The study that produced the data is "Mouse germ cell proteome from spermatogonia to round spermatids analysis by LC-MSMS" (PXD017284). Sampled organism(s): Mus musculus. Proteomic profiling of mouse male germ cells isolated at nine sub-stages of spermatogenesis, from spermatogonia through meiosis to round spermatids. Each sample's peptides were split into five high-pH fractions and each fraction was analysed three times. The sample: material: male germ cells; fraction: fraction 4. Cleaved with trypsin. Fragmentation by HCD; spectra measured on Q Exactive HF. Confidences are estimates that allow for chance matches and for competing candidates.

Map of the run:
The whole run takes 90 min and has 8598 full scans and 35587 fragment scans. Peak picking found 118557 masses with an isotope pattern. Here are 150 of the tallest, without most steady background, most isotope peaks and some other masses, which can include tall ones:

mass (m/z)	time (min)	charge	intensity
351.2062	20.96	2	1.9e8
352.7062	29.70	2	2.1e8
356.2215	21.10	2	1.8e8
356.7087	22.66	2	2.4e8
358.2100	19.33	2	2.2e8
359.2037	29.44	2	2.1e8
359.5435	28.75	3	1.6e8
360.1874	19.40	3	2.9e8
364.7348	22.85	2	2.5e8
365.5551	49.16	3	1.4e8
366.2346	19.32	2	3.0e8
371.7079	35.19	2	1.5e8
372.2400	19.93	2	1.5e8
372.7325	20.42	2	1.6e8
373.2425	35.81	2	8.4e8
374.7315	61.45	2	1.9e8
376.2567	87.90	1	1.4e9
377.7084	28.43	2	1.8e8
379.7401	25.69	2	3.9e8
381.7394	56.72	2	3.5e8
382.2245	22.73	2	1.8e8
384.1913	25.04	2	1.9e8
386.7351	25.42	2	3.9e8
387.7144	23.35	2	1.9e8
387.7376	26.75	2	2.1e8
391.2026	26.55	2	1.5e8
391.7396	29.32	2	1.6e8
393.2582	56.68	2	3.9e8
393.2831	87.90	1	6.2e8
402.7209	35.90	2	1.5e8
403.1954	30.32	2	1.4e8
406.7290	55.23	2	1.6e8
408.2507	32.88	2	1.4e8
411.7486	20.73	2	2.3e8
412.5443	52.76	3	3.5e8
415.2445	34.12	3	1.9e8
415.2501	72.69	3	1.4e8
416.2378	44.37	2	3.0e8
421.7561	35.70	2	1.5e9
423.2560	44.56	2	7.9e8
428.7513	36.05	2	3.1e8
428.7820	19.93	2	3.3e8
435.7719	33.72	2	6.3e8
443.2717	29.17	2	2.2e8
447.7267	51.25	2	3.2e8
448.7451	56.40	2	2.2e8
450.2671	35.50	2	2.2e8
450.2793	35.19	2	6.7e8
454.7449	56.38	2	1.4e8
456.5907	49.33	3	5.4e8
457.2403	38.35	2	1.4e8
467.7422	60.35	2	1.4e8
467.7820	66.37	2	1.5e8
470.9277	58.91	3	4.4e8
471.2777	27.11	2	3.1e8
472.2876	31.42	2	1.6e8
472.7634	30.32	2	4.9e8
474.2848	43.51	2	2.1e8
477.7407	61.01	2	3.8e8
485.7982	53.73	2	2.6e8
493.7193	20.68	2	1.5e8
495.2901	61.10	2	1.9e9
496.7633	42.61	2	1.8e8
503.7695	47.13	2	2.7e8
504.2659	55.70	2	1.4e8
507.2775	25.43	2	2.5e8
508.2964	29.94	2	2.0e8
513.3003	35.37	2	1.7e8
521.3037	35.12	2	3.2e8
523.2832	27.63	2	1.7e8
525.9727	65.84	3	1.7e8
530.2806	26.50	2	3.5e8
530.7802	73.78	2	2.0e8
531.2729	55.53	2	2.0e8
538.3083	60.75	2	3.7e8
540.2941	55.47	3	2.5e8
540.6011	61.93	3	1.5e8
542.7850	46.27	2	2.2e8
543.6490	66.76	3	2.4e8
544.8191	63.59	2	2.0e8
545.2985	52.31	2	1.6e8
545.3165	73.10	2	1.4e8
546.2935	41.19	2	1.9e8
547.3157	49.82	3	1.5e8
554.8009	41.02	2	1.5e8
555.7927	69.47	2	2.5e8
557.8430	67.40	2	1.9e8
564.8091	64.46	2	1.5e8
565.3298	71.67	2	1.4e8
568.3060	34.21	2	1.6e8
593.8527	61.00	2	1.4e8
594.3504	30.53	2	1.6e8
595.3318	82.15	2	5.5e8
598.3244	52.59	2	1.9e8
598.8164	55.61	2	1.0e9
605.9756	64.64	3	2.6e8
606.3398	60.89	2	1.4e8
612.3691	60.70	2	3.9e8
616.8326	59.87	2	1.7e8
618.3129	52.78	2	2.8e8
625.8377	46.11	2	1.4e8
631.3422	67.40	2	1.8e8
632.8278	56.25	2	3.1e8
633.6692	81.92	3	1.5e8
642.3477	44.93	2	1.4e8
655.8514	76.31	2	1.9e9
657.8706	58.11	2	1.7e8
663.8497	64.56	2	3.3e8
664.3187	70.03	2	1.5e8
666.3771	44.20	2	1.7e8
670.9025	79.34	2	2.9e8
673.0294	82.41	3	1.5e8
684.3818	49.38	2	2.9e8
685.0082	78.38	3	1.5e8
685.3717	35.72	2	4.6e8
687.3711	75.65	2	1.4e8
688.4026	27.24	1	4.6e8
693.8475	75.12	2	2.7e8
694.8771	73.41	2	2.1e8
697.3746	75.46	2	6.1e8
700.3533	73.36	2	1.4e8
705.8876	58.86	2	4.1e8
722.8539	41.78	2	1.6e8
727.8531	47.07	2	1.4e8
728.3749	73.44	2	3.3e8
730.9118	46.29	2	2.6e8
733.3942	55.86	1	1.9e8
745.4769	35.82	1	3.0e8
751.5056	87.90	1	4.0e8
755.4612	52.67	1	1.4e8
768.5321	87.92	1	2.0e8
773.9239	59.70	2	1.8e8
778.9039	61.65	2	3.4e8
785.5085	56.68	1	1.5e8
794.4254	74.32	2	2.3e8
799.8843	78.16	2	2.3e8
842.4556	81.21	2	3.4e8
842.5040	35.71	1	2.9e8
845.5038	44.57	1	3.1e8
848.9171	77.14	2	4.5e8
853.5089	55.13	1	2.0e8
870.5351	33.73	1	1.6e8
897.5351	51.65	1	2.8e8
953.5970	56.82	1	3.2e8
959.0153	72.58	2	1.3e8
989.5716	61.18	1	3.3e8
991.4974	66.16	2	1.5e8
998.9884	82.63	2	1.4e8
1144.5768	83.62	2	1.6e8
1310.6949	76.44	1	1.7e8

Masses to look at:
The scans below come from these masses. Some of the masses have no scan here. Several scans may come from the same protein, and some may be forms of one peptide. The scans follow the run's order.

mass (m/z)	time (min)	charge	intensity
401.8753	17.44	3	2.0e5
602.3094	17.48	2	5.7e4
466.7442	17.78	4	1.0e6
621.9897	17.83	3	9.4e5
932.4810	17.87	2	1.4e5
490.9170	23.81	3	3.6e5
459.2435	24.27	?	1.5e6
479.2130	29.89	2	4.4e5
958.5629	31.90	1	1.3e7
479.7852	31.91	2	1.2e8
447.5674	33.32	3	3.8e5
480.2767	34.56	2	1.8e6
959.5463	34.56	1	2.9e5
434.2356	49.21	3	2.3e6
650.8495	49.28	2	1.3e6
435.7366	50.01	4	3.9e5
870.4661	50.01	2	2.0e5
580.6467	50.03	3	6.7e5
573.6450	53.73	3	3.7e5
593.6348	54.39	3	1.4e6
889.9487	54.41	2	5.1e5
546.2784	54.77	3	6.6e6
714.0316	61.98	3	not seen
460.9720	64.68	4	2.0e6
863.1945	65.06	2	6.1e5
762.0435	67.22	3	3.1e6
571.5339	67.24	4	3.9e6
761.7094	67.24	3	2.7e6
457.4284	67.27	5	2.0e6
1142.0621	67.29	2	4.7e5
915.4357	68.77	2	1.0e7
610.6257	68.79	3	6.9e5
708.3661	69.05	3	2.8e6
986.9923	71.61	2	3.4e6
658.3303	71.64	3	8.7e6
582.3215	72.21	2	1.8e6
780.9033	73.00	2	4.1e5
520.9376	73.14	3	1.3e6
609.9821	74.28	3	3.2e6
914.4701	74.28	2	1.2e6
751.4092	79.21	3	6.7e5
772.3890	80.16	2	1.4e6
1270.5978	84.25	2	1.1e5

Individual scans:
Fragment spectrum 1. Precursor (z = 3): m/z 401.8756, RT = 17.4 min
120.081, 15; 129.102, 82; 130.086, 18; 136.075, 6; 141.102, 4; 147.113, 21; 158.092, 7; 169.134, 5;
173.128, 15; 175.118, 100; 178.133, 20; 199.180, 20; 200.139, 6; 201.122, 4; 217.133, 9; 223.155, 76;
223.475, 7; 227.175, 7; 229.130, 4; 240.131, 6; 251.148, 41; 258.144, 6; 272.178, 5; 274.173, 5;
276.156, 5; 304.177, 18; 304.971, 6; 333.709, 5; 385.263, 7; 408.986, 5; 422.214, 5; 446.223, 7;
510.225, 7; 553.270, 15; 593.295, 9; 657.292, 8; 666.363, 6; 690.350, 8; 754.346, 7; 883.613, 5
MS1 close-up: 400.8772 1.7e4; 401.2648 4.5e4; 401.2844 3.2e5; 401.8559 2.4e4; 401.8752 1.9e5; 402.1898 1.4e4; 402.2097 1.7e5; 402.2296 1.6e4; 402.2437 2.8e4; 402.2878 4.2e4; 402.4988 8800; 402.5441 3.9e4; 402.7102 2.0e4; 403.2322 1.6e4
Assignment: HIAKPFSM[Oxidation]EK - 0.99
From: Protein Jumonji (Jarid2, Q62315)
Fragment annotation:
129.102	y1-H2O
223.155	a2
251.148	b2
147.113	y1
130.086	y1-NH3
304.177	b3-H2O
120.081	F immonium
593.295	y5-CH4SO
217.133	b4-NH3²⁺
690.350	y6-CH4SO
657.292	y5
446.223	y4-CH4SO
510.225	y4
754.346	y6
258.144	y2-H2O
276.156	y2
274.173	b5²⁺

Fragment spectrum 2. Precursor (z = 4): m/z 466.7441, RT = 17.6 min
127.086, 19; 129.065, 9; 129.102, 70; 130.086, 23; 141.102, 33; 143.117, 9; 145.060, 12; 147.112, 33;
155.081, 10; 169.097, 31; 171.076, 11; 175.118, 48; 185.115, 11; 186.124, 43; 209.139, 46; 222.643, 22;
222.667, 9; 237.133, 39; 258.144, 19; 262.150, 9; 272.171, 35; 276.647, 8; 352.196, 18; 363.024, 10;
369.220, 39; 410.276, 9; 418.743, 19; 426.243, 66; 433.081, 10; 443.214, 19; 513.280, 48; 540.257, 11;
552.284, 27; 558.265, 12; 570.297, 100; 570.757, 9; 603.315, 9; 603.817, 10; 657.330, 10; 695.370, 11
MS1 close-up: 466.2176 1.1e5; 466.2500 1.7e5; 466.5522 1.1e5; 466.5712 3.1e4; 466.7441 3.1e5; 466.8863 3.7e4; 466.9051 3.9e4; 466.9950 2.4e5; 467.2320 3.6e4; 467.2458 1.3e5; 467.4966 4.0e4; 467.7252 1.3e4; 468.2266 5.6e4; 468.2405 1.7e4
Assignment: KPALDKGPGSGQSAGSGPPR - 0.90
From: Menin (Men1, O88559)
Fragment annotation:
570.297	y6
426.243	y4
513.280	y5
175.118	y1
186.124	int(KG)
369.220	y3
272.171	y2
141.102	int(PA-CO)
169.097	int(PA)
552.284	y6-H2O
127.086	int(GP-CO)
352.196	y3-NH3
145.060	int(GS)
185.115	y3²⁺
155.081	int(GP)
603.817	b13-NH3²⁺
129.065	int(AG)
603.315	b13-H2O²⁺
410.276	b4
276.647	y6-H2O²⁺

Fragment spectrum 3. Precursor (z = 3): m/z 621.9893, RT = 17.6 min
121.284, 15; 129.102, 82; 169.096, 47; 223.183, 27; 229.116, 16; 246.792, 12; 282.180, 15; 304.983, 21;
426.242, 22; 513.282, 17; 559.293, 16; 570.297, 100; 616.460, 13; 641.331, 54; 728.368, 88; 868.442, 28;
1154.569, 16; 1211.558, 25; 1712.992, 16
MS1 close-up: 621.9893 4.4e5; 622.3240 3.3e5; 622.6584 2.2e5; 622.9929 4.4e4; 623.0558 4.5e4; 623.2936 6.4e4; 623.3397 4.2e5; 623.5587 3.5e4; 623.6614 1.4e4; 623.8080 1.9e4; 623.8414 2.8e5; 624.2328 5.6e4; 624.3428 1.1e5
Same neutral mass as scan 2, at another charge and at about the same time. The peaks in common include that scan's y4, y5 and y6.
Assignment: KPALDKGPGSGQSAGSGPPR - 0.90
From: Menin (Men1, O88559)
Fragment annotation:
570.297	y6
728.368	y8
641.331	y7
169.096	int(PA)
868.442	y19²⁺
1211.558	y14
426.242	y4
513.282	y5
1154.569	y13
229.116	int(LD)
282.180	int(PAL)

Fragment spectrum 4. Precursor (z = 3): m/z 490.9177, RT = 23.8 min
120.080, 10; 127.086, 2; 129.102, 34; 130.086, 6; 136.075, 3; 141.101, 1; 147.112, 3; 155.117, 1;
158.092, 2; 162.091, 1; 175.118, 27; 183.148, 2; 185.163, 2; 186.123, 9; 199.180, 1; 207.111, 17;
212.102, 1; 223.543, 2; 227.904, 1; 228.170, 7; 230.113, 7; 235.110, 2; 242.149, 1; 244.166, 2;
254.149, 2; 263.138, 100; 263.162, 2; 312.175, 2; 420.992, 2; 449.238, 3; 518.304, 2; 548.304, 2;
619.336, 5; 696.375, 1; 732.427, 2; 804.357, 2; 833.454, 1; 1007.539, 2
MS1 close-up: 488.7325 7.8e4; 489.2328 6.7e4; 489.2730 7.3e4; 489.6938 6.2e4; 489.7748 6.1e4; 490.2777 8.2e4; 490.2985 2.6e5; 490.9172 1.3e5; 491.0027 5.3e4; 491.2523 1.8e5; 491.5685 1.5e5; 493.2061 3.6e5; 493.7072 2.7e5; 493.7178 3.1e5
Assignment: SFTQSSTLAVHHR - 0.99
From: Zinc finger protein 691 (Znf691, Q3TDE8)
Fragment annotation:
175.118	y1
207.111	a2
120.080	F immonium
619.336	y5
449.238	y3
312.175	y2
1007.539	y9
235.110	b2
548.304	y4
158.092	y1-NH3
732.427	y6

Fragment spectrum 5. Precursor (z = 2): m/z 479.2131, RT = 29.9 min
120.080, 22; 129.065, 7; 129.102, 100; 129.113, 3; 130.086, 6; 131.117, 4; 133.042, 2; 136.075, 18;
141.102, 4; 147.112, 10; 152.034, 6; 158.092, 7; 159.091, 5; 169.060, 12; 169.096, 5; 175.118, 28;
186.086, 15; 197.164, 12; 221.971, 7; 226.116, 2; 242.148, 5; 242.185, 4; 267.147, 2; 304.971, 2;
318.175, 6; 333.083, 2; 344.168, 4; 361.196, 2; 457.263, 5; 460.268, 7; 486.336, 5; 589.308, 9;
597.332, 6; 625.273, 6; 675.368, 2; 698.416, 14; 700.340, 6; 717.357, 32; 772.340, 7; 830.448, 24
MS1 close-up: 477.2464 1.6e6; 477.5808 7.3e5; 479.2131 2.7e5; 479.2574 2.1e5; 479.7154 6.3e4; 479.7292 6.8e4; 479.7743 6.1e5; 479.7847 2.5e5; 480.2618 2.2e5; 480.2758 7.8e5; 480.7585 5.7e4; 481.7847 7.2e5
Assignment: GQFFC[Carbamidomethyl]GNK - 0.98
From: Protein FRA10AC1 homolog (Fra10ac1, Q8BP78)
Fragment annotation:
129.102	y1-H2O
120.080	F immonium
186.086	b2
169.060	b2-NH3
147.112	y1
158.092	a2
772.340	y6
318.175	y3
625.273	y5
130.086	y1-NH3
133.042	C(cam) immonium

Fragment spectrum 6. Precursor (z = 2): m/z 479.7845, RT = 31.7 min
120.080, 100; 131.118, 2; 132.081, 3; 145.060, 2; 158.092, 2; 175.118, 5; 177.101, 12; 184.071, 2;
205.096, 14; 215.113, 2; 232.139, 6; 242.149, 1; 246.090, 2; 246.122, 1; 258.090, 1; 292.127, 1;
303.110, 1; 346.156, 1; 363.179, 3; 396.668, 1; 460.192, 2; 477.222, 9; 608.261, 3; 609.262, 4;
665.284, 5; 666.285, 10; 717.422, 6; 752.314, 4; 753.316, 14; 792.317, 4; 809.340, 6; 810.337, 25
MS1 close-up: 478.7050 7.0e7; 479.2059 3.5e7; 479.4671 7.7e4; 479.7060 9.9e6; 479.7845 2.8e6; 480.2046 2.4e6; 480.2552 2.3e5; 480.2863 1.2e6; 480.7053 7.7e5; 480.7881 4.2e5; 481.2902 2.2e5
Assignment: IQSAVATLR - 0.90
From: Serine hydroxymethyltransferase, cytosolic (Shmt1, P50431)
Fragment annotation:
717.422	y7
175.118	y1
158.092	y1-NH3
242.149	b2
Likely interfering peptide: FGSGMNMGR, 2+, precursor 478.71. Ions: b2 205.096, y2 232.139, b3 292.127, y3 363.179, y4 477.222, y5 608.261, y6 665.284, y7 752.314, y8 809.340

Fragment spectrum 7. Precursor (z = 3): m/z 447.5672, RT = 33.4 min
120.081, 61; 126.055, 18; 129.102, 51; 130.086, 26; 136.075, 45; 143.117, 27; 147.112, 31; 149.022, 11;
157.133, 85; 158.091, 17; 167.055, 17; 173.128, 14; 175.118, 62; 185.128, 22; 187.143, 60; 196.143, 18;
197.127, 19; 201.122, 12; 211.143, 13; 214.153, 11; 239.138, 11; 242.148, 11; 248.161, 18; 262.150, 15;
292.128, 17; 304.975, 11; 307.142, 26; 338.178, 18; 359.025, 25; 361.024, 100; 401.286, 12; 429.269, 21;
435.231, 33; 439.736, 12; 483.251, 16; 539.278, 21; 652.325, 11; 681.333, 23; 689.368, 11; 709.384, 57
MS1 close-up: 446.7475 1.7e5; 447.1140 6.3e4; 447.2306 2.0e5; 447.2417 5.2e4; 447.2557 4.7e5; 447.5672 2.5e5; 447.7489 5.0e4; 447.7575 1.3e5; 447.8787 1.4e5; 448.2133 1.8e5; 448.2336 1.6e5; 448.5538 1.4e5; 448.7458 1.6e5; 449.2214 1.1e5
Assignment: TVHPSSPSIPYR - 0.90
From: Histone deacetylase 7 (Hdac7, Q8C2B3)
Fragment annotation:
175.118	y1
136.075	Y immonium
435.231	b4
338.178	b3
158.091	y1-NH3
173.128	a2
201.122	b2

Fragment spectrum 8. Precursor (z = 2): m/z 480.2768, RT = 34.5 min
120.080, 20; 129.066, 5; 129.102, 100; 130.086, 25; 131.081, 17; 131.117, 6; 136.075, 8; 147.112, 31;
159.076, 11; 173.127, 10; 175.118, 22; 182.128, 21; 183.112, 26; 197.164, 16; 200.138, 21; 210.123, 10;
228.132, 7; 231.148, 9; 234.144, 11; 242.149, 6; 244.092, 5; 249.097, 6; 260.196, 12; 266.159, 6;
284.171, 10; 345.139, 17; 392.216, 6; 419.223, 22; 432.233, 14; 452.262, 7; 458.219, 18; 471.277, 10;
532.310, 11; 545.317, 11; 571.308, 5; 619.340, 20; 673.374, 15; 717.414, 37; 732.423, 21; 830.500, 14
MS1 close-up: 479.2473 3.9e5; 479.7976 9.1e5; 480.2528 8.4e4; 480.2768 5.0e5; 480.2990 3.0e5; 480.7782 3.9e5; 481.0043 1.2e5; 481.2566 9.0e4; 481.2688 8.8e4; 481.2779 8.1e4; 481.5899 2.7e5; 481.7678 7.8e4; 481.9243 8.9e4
Assignment: QVLSLGGASK - 0.99
From: Protein Jumonji (Jarid2, Q62315)
Fragment annotation:
129.102	y1-H2O
147.112	y1
130.086	y1-NH3
419.223	y5
200.138	a2
732.423	y8
619.340	y7
532.310	y6
234.144	y2
471.277	p-H2O²⁺
210.123	b2-H2O
228.132	b2

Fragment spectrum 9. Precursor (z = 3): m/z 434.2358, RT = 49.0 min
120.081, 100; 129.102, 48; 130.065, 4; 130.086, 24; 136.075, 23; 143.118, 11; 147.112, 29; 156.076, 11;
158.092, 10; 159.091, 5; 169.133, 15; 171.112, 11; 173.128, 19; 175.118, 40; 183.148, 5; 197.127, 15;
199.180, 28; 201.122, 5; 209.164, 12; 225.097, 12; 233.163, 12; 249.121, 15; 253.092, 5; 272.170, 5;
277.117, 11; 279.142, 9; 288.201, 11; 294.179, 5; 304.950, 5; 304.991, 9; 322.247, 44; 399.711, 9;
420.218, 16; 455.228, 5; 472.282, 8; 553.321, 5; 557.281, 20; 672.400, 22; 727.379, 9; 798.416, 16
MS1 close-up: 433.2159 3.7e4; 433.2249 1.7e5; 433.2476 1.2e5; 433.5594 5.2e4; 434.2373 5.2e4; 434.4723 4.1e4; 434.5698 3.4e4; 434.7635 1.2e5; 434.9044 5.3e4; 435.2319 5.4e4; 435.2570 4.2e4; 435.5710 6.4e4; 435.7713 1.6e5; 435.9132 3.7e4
Assignment: LLFEAGLHSSAR - 0.90
From: Protein Jumonji (Jarid2, Q62315)
Fragment annotation:
120.081	F immonium
175.118	y1
199.180	a2
557.281	y5
798.416	y8
420.218	y4
249.121	int(FE-CO)
209.164	b2-H2O
225.097	int(HS)
143.118	int(GL-CO)
171.112	int(GL)
277.117	int(FE)
158.092	y1-NH3
727.379	y7
279.142	y5²⁺
399.711	y8²⁺
455.228	y9-H2O²⁺

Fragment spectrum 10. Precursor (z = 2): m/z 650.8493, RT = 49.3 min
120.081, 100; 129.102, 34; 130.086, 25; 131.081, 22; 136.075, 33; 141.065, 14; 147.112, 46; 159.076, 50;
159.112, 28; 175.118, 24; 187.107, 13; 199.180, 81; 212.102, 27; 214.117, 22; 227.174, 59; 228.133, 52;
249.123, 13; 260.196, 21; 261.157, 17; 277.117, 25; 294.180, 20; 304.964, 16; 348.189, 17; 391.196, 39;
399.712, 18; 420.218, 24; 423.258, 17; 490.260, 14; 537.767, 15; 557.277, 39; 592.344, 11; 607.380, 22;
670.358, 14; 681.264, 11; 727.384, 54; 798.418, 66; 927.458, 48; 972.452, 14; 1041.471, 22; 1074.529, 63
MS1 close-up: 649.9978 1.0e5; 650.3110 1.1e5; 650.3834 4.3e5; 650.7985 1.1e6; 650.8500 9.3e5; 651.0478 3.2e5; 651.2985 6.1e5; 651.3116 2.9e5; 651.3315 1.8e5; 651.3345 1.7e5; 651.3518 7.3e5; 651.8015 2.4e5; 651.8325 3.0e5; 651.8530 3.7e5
The same neutral mass as scan 9, at another charge and at about the same time. Recurring here: scan 9's y1, y4, y5, y7, y8 and y8²⁺.
Assignment: LLFEAGLHSSAR - 0.99
From: Protein Jumonji (Jarid2, Q62315)
Fragment annotation:
120.081	F immonium
199.180	a2
798.418	y8
1074.529	y10
227.174	b2
727.384	y7
159.076	int(SA)
927.458	y9
391.196	y8-NH3²⁺
557.277	y5
277.117	int(FE)
420.218	y4
175.118	y1
131.081	int(SA-CO)
399.712	y8²⁺
261.157	int(LF)
537.767	y10²⁺
141.065	int(SA-H2O)
670.358	y6
249.123	int(FE-CO)

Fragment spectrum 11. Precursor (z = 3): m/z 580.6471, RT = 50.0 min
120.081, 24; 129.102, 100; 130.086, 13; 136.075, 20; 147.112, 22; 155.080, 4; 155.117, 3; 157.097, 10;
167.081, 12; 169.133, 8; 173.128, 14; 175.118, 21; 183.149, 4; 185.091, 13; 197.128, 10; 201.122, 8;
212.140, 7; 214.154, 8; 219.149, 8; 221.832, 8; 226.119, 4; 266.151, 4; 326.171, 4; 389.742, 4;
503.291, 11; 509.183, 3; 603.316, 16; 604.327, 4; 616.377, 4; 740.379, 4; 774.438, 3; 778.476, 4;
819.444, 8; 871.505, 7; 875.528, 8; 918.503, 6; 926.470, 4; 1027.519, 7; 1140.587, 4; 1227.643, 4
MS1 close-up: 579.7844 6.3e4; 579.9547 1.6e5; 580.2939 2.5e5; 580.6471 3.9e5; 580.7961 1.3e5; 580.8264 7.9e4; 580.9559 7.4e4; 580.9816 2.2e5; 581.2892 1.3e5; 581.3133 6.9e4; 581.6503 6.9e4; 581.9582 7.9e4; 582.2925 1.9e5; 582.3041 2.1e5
Assignment: KTPSVSLTSVHPDLMK - 0.90
From: Vacuolar fusion protein CCZ1 homolog (Ccz1, Q8C1Y8)
Fragment annotation:
129.102	y1-H2O
147.112	y1
603.316	y5
130.086	y1-NH3
1027.519	y9
212.140	b2-H2O
740.379	y6
926.470	y8
1227.643	y11
1140.587	y10

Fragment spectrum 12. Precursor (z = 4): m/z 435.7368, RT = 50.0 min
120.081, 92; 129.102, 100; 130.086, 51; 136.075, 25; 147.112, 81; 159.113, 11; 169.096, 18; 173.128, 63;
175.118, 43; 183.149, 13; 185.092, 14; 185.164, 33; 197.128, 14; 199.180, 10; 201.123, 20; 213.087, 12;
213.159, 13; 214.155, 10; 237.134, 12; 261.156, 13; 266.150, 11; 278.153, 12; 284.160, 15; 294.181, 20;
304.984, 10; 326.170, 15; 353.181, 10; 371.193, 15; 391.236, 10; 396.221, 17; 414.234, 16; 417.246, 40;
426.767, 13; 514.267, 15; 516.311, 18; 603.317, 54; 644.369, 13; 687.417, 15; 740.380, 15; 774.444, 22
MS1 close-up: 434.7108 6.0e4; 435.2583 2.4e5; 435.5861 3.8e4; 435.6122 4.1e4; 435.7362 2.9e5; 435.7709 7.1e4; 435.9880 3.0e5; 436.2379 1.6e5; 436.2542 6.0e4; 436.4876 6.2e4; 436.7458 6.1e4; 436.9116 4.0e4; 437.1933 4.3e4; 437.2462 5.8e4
The same neutral mass as scan 11, at another charge and at about the same time. The peaks in common include scan 11's y1, y5 and y6.
Assignment: KTPSVSLTSVHPDLMK - 0.90
From: Vacuolar fusion protein CCZ1 homolog (Ccz1, Q8C1Y8)
Fragment annotation:
129.102	y1-H2O
147.112	y1
603.317	y5
130.086	y1-NH3
396.221	b4-H2O
414.234	b4
326.170	int(PDL)
514.267	y9²⁺
740.380	y6
284.160	int(PSV)
371.193	int(PSVS)
278.153	y2
266.150	int(PSV-H2O)
391.236	y3

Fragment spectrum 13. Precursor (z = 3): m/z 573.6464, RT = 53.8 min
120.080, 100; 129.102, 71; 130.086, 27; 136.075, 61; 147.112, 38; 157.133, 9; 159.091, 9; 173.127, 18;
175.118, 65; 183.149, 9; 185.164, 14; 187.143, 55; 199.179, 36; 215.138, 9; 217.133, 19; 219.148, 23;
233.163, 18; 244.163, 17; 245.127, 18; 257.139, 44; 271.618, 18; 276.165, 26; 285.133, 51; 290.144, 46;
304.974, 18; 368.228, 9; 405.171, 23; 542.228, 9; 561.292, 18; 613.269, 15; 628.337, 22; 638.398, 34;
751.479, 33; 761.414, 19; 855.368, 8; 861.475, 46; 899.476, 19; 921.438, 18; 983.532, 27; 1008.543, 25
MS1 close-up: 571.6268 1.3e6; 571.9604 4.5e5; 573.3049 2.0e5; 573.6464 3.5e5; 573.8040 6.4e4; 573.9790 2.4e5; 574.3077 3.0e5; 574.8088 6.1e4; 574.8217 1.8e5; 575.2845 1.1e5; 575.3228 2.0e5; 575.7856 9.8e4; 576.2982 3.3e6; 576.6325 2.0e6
Assignment: RVPLTALLNQAHN[Deamidated]DR - 0.99
From: TRIO and F-actin-binding protein (Triobp, Q99KW3)
Fragment annotation:
120.080	b2-NH3²⁺
175.118	y1
290.144	y2
638.398	b6
751.479	b7
405.171	y3
271.618	y4²⁺
613.269	y5
542.228	y4
855.368	y7

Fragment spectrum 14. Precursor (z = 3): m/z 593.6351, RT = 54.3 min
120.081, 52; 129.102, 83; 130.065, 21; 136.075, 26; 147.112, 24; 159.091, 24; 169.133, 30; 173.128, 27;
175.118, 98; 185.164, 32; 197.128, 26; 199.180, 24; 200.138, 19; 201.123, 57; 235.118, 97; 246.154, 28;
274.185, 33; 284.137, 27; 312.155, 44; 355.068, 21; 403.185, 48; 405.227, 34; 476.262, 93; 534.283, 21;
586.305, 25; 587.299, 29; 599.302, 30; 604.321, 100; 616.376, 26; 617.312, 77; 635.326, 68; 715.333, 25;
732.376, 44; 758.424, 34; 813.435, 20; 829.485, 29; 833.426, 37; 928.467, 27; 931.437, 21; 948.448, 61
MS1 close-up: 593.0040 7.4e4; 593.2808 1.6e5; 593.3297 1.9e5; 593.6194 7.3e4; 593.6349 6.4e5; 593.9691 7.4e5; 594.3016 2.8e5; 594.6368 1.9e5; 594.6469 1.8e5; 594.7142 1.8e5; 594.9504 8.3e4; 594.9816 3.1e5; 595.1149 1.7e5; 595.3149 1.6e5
Assignment: HPWITPVDTQQAMVR - 0.99
From: Death-associated protein kinase 2 (Dapk2, Q8VDF3)
Fragment annotation:
604.321	y5
175.118	y1
235.118	b2
476.262	y4
617.312	b5-H2O
635.326	b5
948.448	y8
403.185	b3-H2O
312.155	int(PVD)
732.376	b6
833.426	y7
405.227	y3
274.185	y2
169.133	int(PV-CO)
587.299	y5-NH3
928.467	b8-H2O
284.137	int(PW)
197.128	int(PV)
159.091	W immonium
931.437	y8-NH3
534.283	b4
813.435	b7-H2O

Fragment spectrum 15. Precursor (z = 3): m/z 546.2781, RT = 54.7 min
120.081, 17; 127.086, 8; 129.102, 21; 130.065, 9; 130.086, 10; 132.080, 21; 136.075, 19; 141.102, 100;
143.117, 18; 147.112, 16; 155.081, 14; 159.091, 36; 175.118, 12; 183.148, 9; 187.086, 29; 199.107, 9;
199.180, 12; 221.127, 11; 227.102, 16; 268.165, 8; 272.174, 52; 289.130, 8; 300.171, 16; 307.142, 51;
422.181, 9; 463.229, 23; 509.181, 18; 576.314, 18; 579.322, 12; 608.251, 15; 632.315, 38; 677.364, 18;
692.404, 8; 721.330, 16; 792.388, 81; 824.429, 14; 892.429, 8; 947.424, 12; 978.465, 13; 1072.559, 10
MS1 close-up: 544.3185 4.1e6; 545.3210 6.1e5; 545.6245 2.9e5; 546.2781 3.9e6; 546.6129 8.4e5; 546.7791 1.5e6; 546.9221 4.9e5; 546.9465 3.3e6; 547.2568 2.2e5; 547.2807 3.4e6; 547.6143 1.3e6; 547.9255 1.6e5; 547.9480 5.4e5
Assignment: GLQEHPMVLPIC[Carbamidomethyl]SR - 0.90
From: Valine--tRNA ligase, mitochondrial (Vars2, Q3U2A8)
Fragment annotation:
632.315	y5
143.117	a2
175.118	y1
1072.559	y9
422.181	y3
892.429	b8

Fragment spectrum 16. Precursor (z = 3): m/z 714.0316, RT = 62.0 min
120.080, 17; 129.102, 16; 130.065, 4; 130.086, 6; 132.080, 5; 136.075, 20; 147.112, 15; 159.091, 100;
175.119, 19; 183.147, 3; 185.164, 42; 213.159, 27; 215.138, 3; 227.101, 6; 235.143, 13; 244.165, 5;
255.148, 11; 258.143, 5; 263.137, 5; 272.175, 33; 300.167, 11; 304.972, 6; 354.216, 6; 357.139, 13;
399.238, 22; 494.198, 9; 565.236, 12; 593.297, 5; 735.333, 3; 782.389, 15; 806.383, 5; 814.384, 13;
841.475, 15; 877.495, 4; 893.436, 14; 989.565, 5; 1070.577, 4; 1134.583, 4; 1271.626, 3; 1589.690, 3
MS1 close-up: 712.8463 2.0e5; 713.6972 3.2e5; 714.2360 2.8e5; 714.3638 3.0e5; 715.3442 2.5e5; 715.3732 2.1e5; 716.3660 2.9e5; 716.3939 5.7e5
Assignment: VLWIPGSDHAGIATQAM[Oxidation]VEK as its M+1 isotope - 0.90
From: Valine--tRNA ligase, mitochondrial (Vars2, Q3U2A8)
Fragment annotation:
159.091	W immonium
185.164	a2
272.175	int(LW-CO)
213.159	b2
399.238	b3
129.102	y1-H2O
782.389	y16-CH4SO²⁺
147.112	y1
893.436	y8
814.384	y16²⁺
357.139	int(PGSD)
565.236	int(PGSDHA)
300.167	int(LW)
494.198	int(PGSDH)
130.086	y1-NH3
258.143	y2-H2O
593.297	y5
1070.577	y11-CH4SO
1134.583	y11
1271.626	y12

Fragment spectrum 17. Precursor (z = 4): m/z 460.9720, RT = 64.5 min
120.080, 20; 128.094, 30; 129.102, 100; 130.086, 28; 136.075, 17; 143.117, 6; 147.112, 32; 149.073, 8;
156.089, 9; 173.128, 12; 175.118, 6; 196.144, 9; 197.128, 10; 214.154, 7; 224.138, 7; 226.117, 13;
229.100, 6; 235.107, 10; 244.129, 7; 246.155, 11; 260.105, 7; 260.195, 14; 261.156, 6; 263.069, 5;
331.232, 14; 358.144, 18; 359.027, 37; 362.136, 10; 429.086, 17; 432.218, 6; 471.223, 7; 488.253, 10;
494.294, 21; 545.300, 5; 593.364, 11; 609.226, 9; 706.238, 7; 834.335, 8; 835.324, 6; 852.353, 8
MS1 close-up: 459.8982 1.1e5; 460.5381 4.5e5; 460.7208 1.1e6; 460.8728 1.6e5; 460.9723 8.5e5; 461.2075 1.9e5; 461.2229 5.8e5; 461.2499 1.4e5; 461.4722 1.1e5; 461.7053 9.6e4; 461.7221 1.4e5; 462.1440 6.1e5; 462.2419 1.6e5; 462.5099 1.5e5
Assignment: no confident match

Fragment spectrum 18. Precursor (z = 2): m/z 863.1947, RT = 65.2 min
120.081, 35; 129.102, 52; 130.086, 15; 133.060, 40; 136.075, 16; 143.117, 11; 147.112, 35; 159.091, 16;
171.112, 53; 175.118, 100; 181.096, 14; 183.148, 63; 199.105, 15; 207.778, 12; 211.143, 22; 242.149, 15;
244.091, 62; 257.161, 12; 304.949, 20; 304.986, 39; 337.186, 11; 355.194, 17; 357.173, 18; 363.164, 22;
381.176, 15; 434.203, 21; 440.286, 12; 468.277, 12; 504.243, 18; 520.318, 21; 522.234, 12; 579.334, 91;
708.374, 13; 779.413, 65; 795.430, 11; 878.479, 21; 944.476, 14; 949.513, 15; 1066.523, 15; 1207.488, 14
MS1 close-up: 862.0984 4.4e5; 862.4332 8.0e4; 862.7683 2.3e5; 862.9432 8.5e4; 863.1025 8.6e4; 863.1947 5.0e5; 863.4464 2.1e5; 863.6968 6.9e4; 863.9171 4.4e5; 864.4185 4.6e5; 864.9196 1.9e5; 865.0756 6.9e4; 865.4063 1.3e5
Assignment: unknown

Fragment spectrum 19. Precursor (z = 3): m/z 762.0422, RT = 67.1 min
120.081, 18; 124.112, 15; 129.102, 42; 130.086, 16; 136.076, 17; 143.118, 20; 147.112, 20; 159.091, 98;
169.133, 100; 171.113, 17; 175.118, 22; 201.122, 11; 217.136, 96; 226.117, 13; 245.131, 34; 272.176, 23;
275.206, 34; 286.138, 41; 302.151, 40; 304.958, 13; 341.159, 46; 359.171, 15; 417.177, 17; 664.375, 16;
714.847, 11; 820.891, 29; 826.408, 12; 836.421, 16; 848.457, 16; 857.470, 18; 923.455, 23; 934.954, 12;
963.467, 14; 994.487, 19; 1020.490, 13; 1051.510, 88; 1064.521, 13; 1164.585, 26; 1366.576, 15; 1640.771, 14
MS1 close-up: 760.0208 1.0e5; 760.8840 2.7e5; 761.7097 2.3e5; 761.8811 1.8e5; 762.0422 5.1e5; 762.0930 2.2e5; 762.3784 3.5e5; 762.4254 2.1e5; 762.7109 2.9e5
Assignment: IMGLDLPDGGHLTHGFMTDKK as its M+1 isotope - 0.99
From: Serine hydroxymethyltransferase, cytosolic (Shmt1, P50431)
Fragment annotation:
217.136	a2
129.102	y1-H2O
286.138	int(GLD)
302.151	b3
245.131	b2
275.206	y2
820.891	y15²⁺
147.112	y1
120.081	F immonium
417.177	int(MGLD)
130.086	y1-NH3
1640.771	y15
963.467	y8
1064.521	y9
934.954	y17²⁺
826.408	y7
714.847	y13²⁺

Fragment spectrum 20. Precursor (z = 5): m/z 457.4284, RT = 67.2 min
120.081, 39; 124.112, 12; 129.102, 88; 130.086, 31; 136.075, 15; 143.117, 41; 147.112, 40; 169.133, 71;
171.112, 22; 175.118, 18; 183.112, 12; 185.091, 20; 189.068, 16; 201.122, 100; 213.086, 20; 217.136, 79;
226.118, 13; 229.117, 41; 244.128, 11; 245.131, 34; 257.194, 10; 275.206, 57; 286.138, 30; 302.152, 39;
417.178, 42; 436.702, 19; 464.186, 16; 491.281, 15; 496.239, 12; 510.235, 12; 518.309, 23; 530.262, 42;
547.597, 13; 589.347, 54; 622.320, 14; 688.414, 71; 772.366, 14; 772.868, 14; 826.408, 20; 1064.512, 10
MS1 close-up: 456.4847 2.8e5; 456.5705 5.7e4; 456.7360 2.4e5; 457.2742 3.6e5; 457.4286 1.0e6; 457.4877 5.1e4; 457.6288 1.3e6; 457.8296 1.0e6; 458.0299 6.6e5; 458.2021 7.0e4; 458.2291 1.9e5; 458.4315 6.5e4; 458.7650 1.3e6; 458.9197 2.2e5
Assignment: IMGLDLPDGGHLTHGFMTDKK - 0.99
From: Serine hydroxymethyltransferase, cytosolic (Shmt1, P50431)
Fragment annotation:
129.102	y1-H2O
217.136	a2
275.206	y2
417.178	int(MGLD)
530.262	b5
147.112	y1
302.152	b3
120.081	F immonium
245.131	b2
130.086	y1-NH3
286.138	int(GLD)
826.408	y7
464.186	int(PDGGH)
491.281	y4
772.868	y14²⁺ iso1
622.320	y5
772.366	y14²⁺
547.597	y15³⁺
257.194	y2-H2O
1064.512	y9

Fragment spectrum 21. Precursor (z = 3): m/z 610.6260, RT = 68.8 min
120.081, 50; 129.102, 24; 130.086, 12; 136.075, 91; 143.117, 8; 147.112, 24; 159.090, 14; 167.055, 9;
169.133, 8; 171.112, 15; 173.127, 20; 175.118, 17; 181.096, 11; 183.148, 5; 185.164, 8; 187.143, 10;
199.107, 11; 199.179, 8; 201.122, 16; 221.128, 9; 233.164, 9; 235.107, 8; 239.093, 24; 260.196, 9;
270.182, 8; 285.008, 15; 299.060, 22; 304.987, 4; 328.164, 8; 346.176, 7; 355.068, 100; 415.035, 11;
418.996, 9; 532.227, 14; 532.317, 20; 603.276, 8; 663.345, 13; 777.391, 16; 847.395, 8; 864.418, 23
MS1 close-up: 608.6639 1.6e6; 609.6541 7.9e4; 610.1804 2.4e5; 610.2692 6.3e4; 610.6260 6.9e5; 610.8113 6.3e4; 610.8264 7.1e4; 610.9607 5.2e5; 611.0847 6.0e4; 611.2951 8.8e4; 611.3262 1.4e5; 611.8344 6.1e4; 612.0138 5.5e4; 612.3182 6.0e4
Assignment: ISPTFADAYSNMGNTLK - 0.90
From: UDP-N-acetylglucosamine--peptide N-acetylglucosaminyltransferase 110 kDa subunit (Ogt, Q8CGY8)
Fragment annotation:
136.075	Y immonium
120.081	F immonium
147.112	y1
129.102	y1-H2O
864.418	y8
173.127	a2
201.122	b2
777.391	y7
171.112	int(PT-CO)
663.345	y6
130.086	y1-NH3
199.107	int(PT)
181.096	int(PT-H2O)
260.196	y2
328.164	int(PTF-H2O)
270.182	a3
847.395	y8-NH3
235.107	int(AY)
603.276	int(PTFADA)
346.176	int(PTF)

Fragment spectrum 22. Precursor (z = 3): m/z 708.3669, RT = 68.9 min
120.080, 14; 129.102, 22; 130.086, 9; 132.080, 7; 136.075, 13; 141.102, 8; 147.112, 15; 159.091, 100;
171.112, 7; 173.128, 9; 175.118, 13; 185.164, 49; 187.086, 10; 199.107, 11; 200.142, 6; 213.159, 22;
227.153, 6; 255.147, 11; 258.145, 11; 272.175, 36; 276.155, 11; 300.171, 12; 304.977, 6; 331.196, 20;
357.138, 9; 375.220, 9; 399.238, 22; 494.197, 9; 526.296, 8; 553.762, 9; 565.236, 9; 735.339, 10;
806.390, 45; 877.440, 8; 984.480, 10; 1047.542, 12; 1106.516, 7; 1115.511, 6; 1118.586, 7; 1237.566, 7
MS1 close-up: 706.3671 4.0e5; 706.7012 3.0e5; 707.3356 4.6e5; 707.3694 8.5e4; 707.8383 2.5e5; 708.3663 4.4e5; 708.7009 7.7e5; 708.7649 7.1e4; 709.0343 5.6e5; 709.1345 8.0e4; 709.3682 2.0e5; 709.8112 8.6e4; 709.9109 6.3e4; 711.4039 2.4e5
Assignment: VLWIPGSDHAGIATQAMVEK - 0.90
From: Valine--tRNA ligase, mitochondrial (Vars2, Q3U2A8)
Fragment annotation:
159.091	W immonium
185.164	a2
806.390	y16²⁺
272.175	int(LW-CO)
213.159	b2
129.102	y1-H2O
399.238	b3
147.112	y1
300.171	int(LW)
1047.542	y10
258.145	y2-H2O
276.155	y2
375.220	y3
565.236	int(PGSDHA)
130.086	y1-NH3
357.138	int(PGSD)
494.197	int(PGSDH)
877.440	y8
171.112	int(GI)
1118.586	y11

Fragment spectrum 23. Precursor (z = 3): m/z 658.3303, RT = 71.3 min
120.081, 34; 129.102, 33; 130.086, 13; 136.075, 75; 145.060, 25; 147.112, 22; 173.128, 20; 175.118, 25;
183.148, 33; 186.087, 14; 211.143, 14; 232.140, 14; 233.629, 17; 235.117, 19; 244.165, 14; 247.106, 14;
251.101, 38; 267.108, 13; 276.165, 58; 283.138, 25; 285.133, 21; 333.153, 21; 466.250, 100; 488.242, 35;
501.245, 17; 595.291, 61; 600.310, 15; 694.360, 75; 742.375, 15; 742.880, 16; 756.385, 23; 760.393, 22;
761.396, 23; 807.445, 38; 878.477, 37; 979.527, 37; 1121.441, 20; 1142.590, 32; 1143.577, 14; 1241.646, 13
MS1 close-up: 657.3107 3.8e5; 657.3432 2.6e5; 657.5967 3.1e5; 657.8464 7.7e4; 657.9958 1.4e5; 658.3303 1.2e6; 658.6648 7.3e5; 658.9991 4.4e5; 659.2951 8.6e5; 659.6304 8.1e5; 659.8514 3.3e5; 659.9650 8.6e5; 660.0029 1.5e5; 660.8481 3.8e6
Assignment: SGSPANFAVYTALVEPHGR - 0.99
From: Serine hydroxymethyltransferase, cytosolic (Shmt1, P50431)
Fragment annotation:
466.250	y4
136.075	Y immonium
694.360	y6
595.291	y5
807.445	y7
878.477	y8
979.527	y9
120.081	F immonium
1142.590	y10
145.060	b2
175.118	y1
283.138	int(PAN)
333.153	int(ANF)
235.117	int(PH)
233.629	y4²⁺
501.245	int(PANFA)
600.310	int(PANFAV)
186.087	int(AN)
232.140	y2

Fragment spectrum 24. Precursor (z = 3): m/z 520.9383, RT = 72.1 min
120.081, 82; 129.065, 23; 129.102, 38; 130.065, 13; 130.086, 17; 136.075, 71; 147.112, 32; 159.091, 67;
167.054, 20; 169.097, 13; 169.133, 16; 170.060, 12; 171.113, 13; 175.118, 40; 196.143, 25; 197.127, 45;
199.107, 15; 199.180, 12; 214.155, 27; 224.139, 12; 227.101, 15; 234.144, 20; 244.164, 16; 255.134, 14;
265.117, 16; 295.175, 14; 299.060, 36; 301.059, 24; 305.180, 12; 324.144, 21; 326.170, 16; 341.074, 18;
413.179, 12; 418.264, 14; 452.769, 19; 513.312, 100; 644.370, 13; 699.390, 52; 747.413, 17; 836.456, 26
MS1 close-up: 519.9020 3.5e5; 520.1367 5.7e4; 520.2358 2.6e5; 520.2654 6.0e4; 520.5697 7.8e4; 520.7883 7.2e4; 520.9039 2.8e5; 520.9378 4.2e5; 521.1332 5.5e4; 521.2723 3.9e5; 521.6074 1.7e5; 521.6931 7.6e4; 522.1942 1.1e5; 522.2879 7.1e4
Assignment: QIAPEWHWPQLR - 0.90
From: Diphosphomevalonate decarboxylase (Mvd, Q99JF5)
Fragment annotation:
513.312	y4
159.091	W immonium
699.390	y5
175.118	y1
214.155	a2
836.456	y6
295.175	b3-H2O
224.139	b2-H2O
413.179	int(PEW)

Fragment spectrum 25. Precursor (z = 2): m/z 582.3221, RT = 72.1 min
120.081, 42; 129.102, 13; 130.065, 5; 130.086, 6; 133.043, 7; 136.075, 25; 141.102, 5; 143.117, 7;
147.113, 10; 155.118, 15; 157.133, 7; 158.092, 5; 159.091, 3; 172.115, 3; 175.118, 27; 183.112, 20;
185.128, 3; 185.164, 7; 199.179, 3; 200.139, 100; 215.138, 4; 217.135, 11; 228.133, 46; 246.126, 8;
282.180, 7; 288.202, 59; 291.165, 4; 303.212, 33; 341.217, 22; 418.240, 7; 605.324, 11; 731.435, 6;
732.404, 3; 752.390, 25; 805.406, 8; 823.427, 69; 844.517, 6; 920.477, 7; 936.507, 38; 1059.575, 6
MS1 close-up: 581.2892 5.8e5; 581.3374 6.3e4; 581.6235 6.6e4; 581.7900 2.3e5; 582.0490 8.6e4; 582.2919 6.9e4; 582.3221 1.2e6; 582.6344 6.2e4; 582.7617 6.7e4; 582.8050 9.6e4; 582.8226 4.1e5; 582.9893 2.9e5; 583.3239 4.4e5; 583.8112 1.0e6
Assignment: NLIAFTTDLR - 0.99
From: Mediator of RNA polymerase II transcription subunit 16 (Med16, Q6PGF3)
Fragment annotation:
200.139	a2
823.427	y7
288.202	y2
228.133	b2
120.081	F immonium
936.507	y8
175.118	y1
752.390	y6
341.217	b3
605.324	y5
157.133	int(IA-CO)
158.092	y1-NH3
185.128	int(IA)

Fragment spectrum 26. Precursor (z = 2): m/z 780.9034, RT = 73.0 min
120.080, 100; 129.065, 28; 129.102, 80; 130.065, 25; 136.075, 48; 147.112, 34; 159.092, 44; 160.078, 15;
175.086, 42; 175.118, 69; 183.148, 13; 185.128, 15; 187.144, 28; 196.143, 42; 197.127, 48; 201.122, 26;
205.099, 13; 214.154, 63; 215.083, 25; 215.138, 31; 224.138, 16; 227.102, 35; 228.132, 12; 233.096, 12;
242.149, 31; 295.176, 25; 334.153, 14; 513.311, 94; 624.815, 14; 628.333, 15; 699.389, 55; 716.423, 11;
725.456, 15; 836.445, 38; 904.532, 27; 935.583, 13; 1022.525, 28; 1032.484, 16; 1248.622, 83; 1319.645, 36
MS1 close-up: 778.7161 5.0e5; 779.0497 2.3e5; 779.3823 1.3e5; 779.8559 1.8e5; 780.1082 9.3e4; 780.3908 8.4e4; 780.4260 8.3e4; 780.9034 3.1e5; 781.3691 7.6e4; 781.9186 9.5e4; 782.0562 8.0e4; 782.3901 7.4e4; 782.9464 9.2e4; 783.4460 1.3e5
The same neutral mass as scan 24, at another charge. Recurring here: that scan's y1, y4, y5 and y6.
Assignment: QIAPEWHWPQLR - 0.99
From: Diphosphomevalonate decarboxylase (Mvd, Q99JF5)
Fragment annotation:
513.311	y4
1248.622	y9
175.118	y1
214.154	a2
699.389	y5
159.092	W immonium
836.445	y6
1319.645	y10
227.102	int(PE)
242.149	b2
1022.525	y7
295.176	b3-H2O
224.138	b2-H2O
185.128	int(IA)
624.815	y9²⁺

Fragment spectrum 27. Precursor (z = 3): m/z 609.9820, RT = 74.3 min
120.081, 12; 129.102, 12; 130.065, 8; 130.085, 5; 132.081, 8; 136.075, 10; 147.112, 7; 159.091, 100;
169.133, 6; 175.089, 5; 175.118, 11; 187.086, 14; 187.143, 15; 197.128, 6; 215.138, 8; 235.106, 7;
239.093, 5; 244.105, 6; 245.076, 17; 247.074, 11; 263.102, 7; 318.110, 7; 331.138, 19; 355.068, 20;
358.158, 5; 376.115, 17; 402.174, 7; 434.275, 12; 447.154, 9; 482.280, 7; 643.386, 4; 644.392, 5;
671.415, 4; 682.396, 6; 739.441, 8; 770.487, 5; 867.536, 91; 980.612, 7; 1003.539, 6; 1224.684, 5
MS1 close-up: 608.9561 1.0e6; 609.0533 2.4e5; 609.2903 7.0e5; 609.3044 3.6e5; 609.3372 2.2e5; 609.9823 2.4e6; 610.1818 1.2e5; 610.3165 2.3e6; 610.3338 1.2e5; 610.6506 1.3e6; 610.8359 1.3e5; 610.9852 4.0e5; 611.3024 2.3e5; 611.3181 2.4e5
Assignment: SGWAAMDEIPVLRPSAK - 0.99
From: Protein Jumonji (Jarid2, Q62315)
Fragment annotation:
159.091	W immonium
867.536	y8
331.138	b3
376.115	int(MDE)
245.076	int(DE)
434.275	y8²⁺
129.102	y1-H2O
247.074	int(MD)
447.154	int(AMDE)
402.174	b4
318.110	int(AMD)
980.612	y9
147.112	y1
197.128	int(PV)
169.133	int(PV-CO)
244.105	int(GW)
1224.684	y11
358.158	int(DEI)
130.085	y1-NH3
770.487	y7
671.415	y6

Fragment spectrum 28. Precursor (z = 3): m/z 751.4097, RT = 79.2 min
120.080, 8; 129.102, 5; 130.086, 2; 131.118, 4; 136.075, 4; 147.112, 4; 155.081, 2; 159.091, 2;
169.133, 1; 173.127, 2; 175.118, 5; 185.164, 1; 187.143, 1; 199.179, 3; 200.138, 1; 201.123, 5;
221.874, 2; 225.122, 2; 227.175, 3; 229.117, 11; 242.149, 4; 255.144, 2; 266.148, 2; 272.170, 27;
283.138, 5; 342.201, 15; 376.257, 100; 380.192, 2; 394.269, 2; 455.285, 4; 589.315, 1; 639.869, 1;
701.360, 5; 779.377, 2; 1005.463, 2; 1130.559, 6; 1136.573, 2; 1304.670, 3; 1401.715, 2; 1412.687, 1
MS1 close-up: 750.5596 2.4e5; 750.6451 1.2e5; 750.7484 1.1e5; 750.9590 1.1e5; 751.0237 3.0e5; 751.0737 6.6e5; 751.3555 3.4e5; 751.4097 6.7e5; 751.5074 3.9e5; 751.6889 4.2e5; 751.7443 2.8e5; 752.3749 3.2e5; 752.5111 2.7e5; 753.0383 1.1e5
Assignment: DLLLLPGQPPAPIFPSAHDPR as its M+1 isotope - 0.90
From: Histone-lysine N-methyltransferase SETD1B (Setd1b, Q8CFT2)
Fragment annotation:
272.170	y2
342.201	b3
229.117	b2
120.080	F immonium
175.118	y1
201.123	a2
283.138	int(PGQ)
701.360	y13²⁺
455.285	b4
1304.670	y12
1136.573	y10
266.148	int(PPA)
779.377	y7
255.144	y2-NH3
1401.715	y13
380.192	int(PGQP)

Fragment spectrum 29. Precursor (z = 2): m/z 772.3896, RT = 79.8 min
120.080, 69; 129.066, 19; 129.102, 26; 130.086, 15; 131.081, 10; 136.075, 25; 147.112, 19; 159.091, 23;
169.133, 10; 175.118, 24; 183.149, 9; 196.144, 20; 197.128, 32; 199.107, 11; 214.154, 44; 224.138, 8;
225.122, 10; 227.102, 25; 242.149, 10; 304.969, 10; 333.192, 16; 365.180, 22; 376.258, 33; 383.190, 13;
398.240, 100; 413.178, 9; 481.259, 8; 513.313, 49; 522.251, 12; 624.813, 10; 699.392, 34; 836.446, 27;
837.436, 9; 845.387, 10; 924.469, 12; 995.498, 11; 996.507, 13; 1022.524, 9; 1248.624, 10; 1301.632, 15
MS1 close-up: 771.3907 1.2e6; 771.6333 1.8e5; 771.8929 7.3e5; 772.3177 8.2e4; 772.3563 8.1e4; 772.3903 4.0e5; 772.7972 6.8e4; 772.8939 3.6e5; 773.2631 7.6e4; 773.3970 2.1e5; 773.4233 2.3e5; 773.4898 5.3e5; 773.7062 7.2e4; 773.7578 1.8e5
Against scan 26, the neutral mass is about 17.03 Da lighter. The peaks in common include that scan's y1, y4, y5, y6, y7, y9 and y9²⁺. Shifted by that mass: scan 26's b2 to 225.122.
Assignment: [Gln->pyro-Glu]-QIAPEWHWPQLR - 0.99
From: Diphosphomevalonate decarboxylase (Mvd, Q99JF5)
Fragment annotation:
513.313	y4
699.392	y5
197.128	a2
836.446	y6
175.118	y1
159.091	W immonium
1301.632	y10-H2O
522.251	b5
225.122	b2
845.387	b7
1248.624	y9
624.813	y9²⁺
1022.524	y7
413.178	int(PEW)

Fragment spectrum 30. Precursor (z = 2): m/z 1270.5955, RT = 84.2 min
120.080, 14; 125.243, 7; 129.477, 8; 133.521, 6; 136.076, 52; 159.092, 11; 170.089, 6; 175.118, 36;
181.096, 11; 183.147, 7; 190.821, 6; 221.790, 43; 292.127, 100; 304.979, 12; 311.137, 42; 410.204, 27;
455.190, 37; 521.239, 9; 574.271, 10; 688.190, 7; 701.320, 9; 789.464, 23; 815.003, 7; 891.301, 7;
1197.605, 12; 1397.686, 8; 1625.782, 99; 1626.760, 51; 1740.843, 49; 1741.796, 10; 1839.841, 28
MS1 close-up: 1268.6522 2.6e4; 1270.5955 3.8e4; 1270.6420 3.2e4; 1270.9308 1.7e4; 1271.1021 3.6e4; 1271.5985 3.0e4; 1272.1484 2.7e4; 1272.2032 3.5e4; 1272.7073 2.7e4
Assignment: YQYFVVDPMAEYNMPQYILR - 0.90
From: Receptor-type tyrosine-protein phosphatase F (Ptprf, A2A8L5) (or a close relative)
Fragment annotation:
292.127	b2
1625.782	y13
136.076	Y immonium
1740.843	y14
311.137	int(YF)
455.190	b3
175.118	y1
1839.841	y15
410.204	int(YFV)
789.464	y6
120.080	F immonium
1197.605	y9
701.320	b5
1397.686	y11

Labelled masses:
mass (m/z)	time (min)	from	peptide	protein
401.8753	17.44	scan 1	HIAKPFSM[Oxidation]EK	Jarid2
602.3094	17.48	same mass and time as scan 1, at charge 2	HIAKPFSM[Oxidation]EK	Jarid2
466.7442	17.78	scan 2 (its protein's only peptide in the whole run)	KPALDKGPGSGQSAGSGPPR	Men1 (rests on one peptide)
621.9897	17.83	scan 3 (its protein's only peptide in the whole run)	KPALDKGPGSGQSAGSGPPR	Men1 (rests on one peptide)
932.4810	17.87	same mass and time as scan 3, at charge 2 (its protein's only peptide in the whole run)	KPALDKGPGSGQSAGSGPPR	Men1 (rests on one peptide)
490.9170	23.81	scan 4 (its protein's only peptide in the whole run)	SFTQSSTLAVHHR	Znf691 (rests on one peptide)
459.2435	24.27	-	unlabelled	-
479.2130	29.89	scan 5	GQFFC[Carbamidomethyl]GNK	Fra10ac1
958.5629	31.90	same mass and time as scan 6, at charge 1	IQSAVATLR	Shmt1
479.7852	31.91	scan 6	IQSAVATLR	Shmt1
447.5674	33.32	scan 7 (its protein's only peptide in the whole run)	TVHPSSPSIPYR	Hdac7 (rests on one peptide)
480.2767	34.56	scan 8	QVLSLGGASK	Jarid2
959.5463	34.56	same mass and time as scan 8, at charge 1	QVLSLGGASK	Jarid2
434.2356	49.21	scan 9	LLFEAGLHSSAR	Jarid2
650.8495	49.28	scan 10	LLFEAGLHSSAR	Jarid2
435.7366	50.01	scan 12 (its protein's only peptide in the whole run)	KTPSVSLTSVHPDLMK	Ccz1 (rests on one peptide)
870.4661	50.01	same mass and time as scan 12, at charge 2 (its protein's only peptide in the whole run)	KTPSVSLTSVHPDLMK	Ccz1 (rests on one peptide)
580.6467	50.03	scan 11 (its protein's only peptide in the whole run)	KTPSVSLTSVHPDLMK	Ccz1 (rests on one peptide)
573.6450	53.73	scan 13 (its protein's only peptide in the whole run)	RVPLTALLNQAHN[Deamidated]DR	Triobp (rests on one peptide)
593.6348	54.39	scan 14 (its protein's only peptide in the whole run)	HPWITPVDTQQAMVR	Dapk2 (rests on one peptide)
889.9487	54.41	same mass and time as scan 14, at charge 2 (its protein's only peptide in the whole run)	HPWITPVDTQQAMVR	Dapk2 (rests on one peptide)
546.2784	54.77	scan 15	GLQEHPMVLPIC[Carbamidomethyl]SR	Vars2
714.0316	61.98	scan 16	VLWIPGSDHAGIATQAM[Oxidation]VEK as its M+1 isotope	Vars2
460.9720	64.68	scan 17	unlabelled	-
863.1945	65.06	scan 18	unlabelled	-
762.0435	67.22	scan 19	IMGLDLPDGGHLTHGFMTDKK as its M+1 isotope	Shmt1
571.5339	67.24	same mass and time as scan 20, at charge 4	IMGLDLPDGGHLTHGFMTDKK	Shmt1
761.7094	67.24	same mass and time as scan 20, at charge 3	IMGLDLPDGGHLTHGFMTDKK	Shmt1
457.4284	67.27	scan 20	IMGLDLPDGGHLTHGFMTDKK	Shmt1
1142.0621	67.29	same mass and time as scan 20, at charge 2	IMGLDLPDGGHLTHGFMTDKK	Shmt1
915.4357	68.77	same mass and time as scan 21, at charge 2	ISPTFADAYSNMGNTLK	Ogt
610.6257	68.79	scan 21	ISPTFADAYSNMGNTLK	Ogt
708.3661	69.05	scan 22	VLWIPGSDHAGIATQAMVEK	Vars2
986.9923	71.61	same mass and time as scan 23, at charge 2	SGSPANFAVYTALVEPHGR	Shmt1
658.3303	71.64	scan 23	SGSPANFAVYTALVEPHGR	Shmt1
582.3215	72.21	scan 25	NLIAFTTDLR	Med16
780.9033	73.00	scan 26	QIAPEWHWPQLR	Mvd
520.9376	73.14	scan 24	QIAPEWHWPQLR	Mvd
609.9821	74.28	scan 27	SGWAAMDEIPVLRPSAK	Jarid2
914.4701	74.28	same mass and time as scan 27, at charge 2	SGWAAMDEIPVLRPSAK	Jarid2
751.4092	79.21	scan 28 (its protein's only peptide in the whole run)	DLLLLPGQPPAPIFPSAHDPR as its M+1 isotope	Setd1b (rests on one peptide)
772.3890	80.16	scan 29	[Gln->pyro-Glu]-QIAPEWHWPQLR	Mvd
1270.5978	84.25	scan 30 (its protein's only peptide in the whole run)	YQYFVVDPMAEYNMPQYILR	Ptprf (or a close relative) (rests on one peptide)

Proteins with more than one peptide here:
- Scans 1, 8, 9, 10 and 27: 4 peptides of Protein Jumonji (Jarid2, Q62315). These scans cover residues 389-398, 547-563, 1049-1058 and 1096-1107 of its 1234 residues.
- Scans 6, 19, 20 and 23: 3 peptides of Serine hydroxymethyltransferase, cytosolic (Shmt1, P50431). These scans cover residues 113-152 and 452-460 of its 478 residues.
- Scans 15, 16 and 22: 2 peptides of Valine--tRNA ligase, mitochondrial (Vars2, Q3U2A8). These scans cover residues 177-196 and 454-467 of its 1060 residues.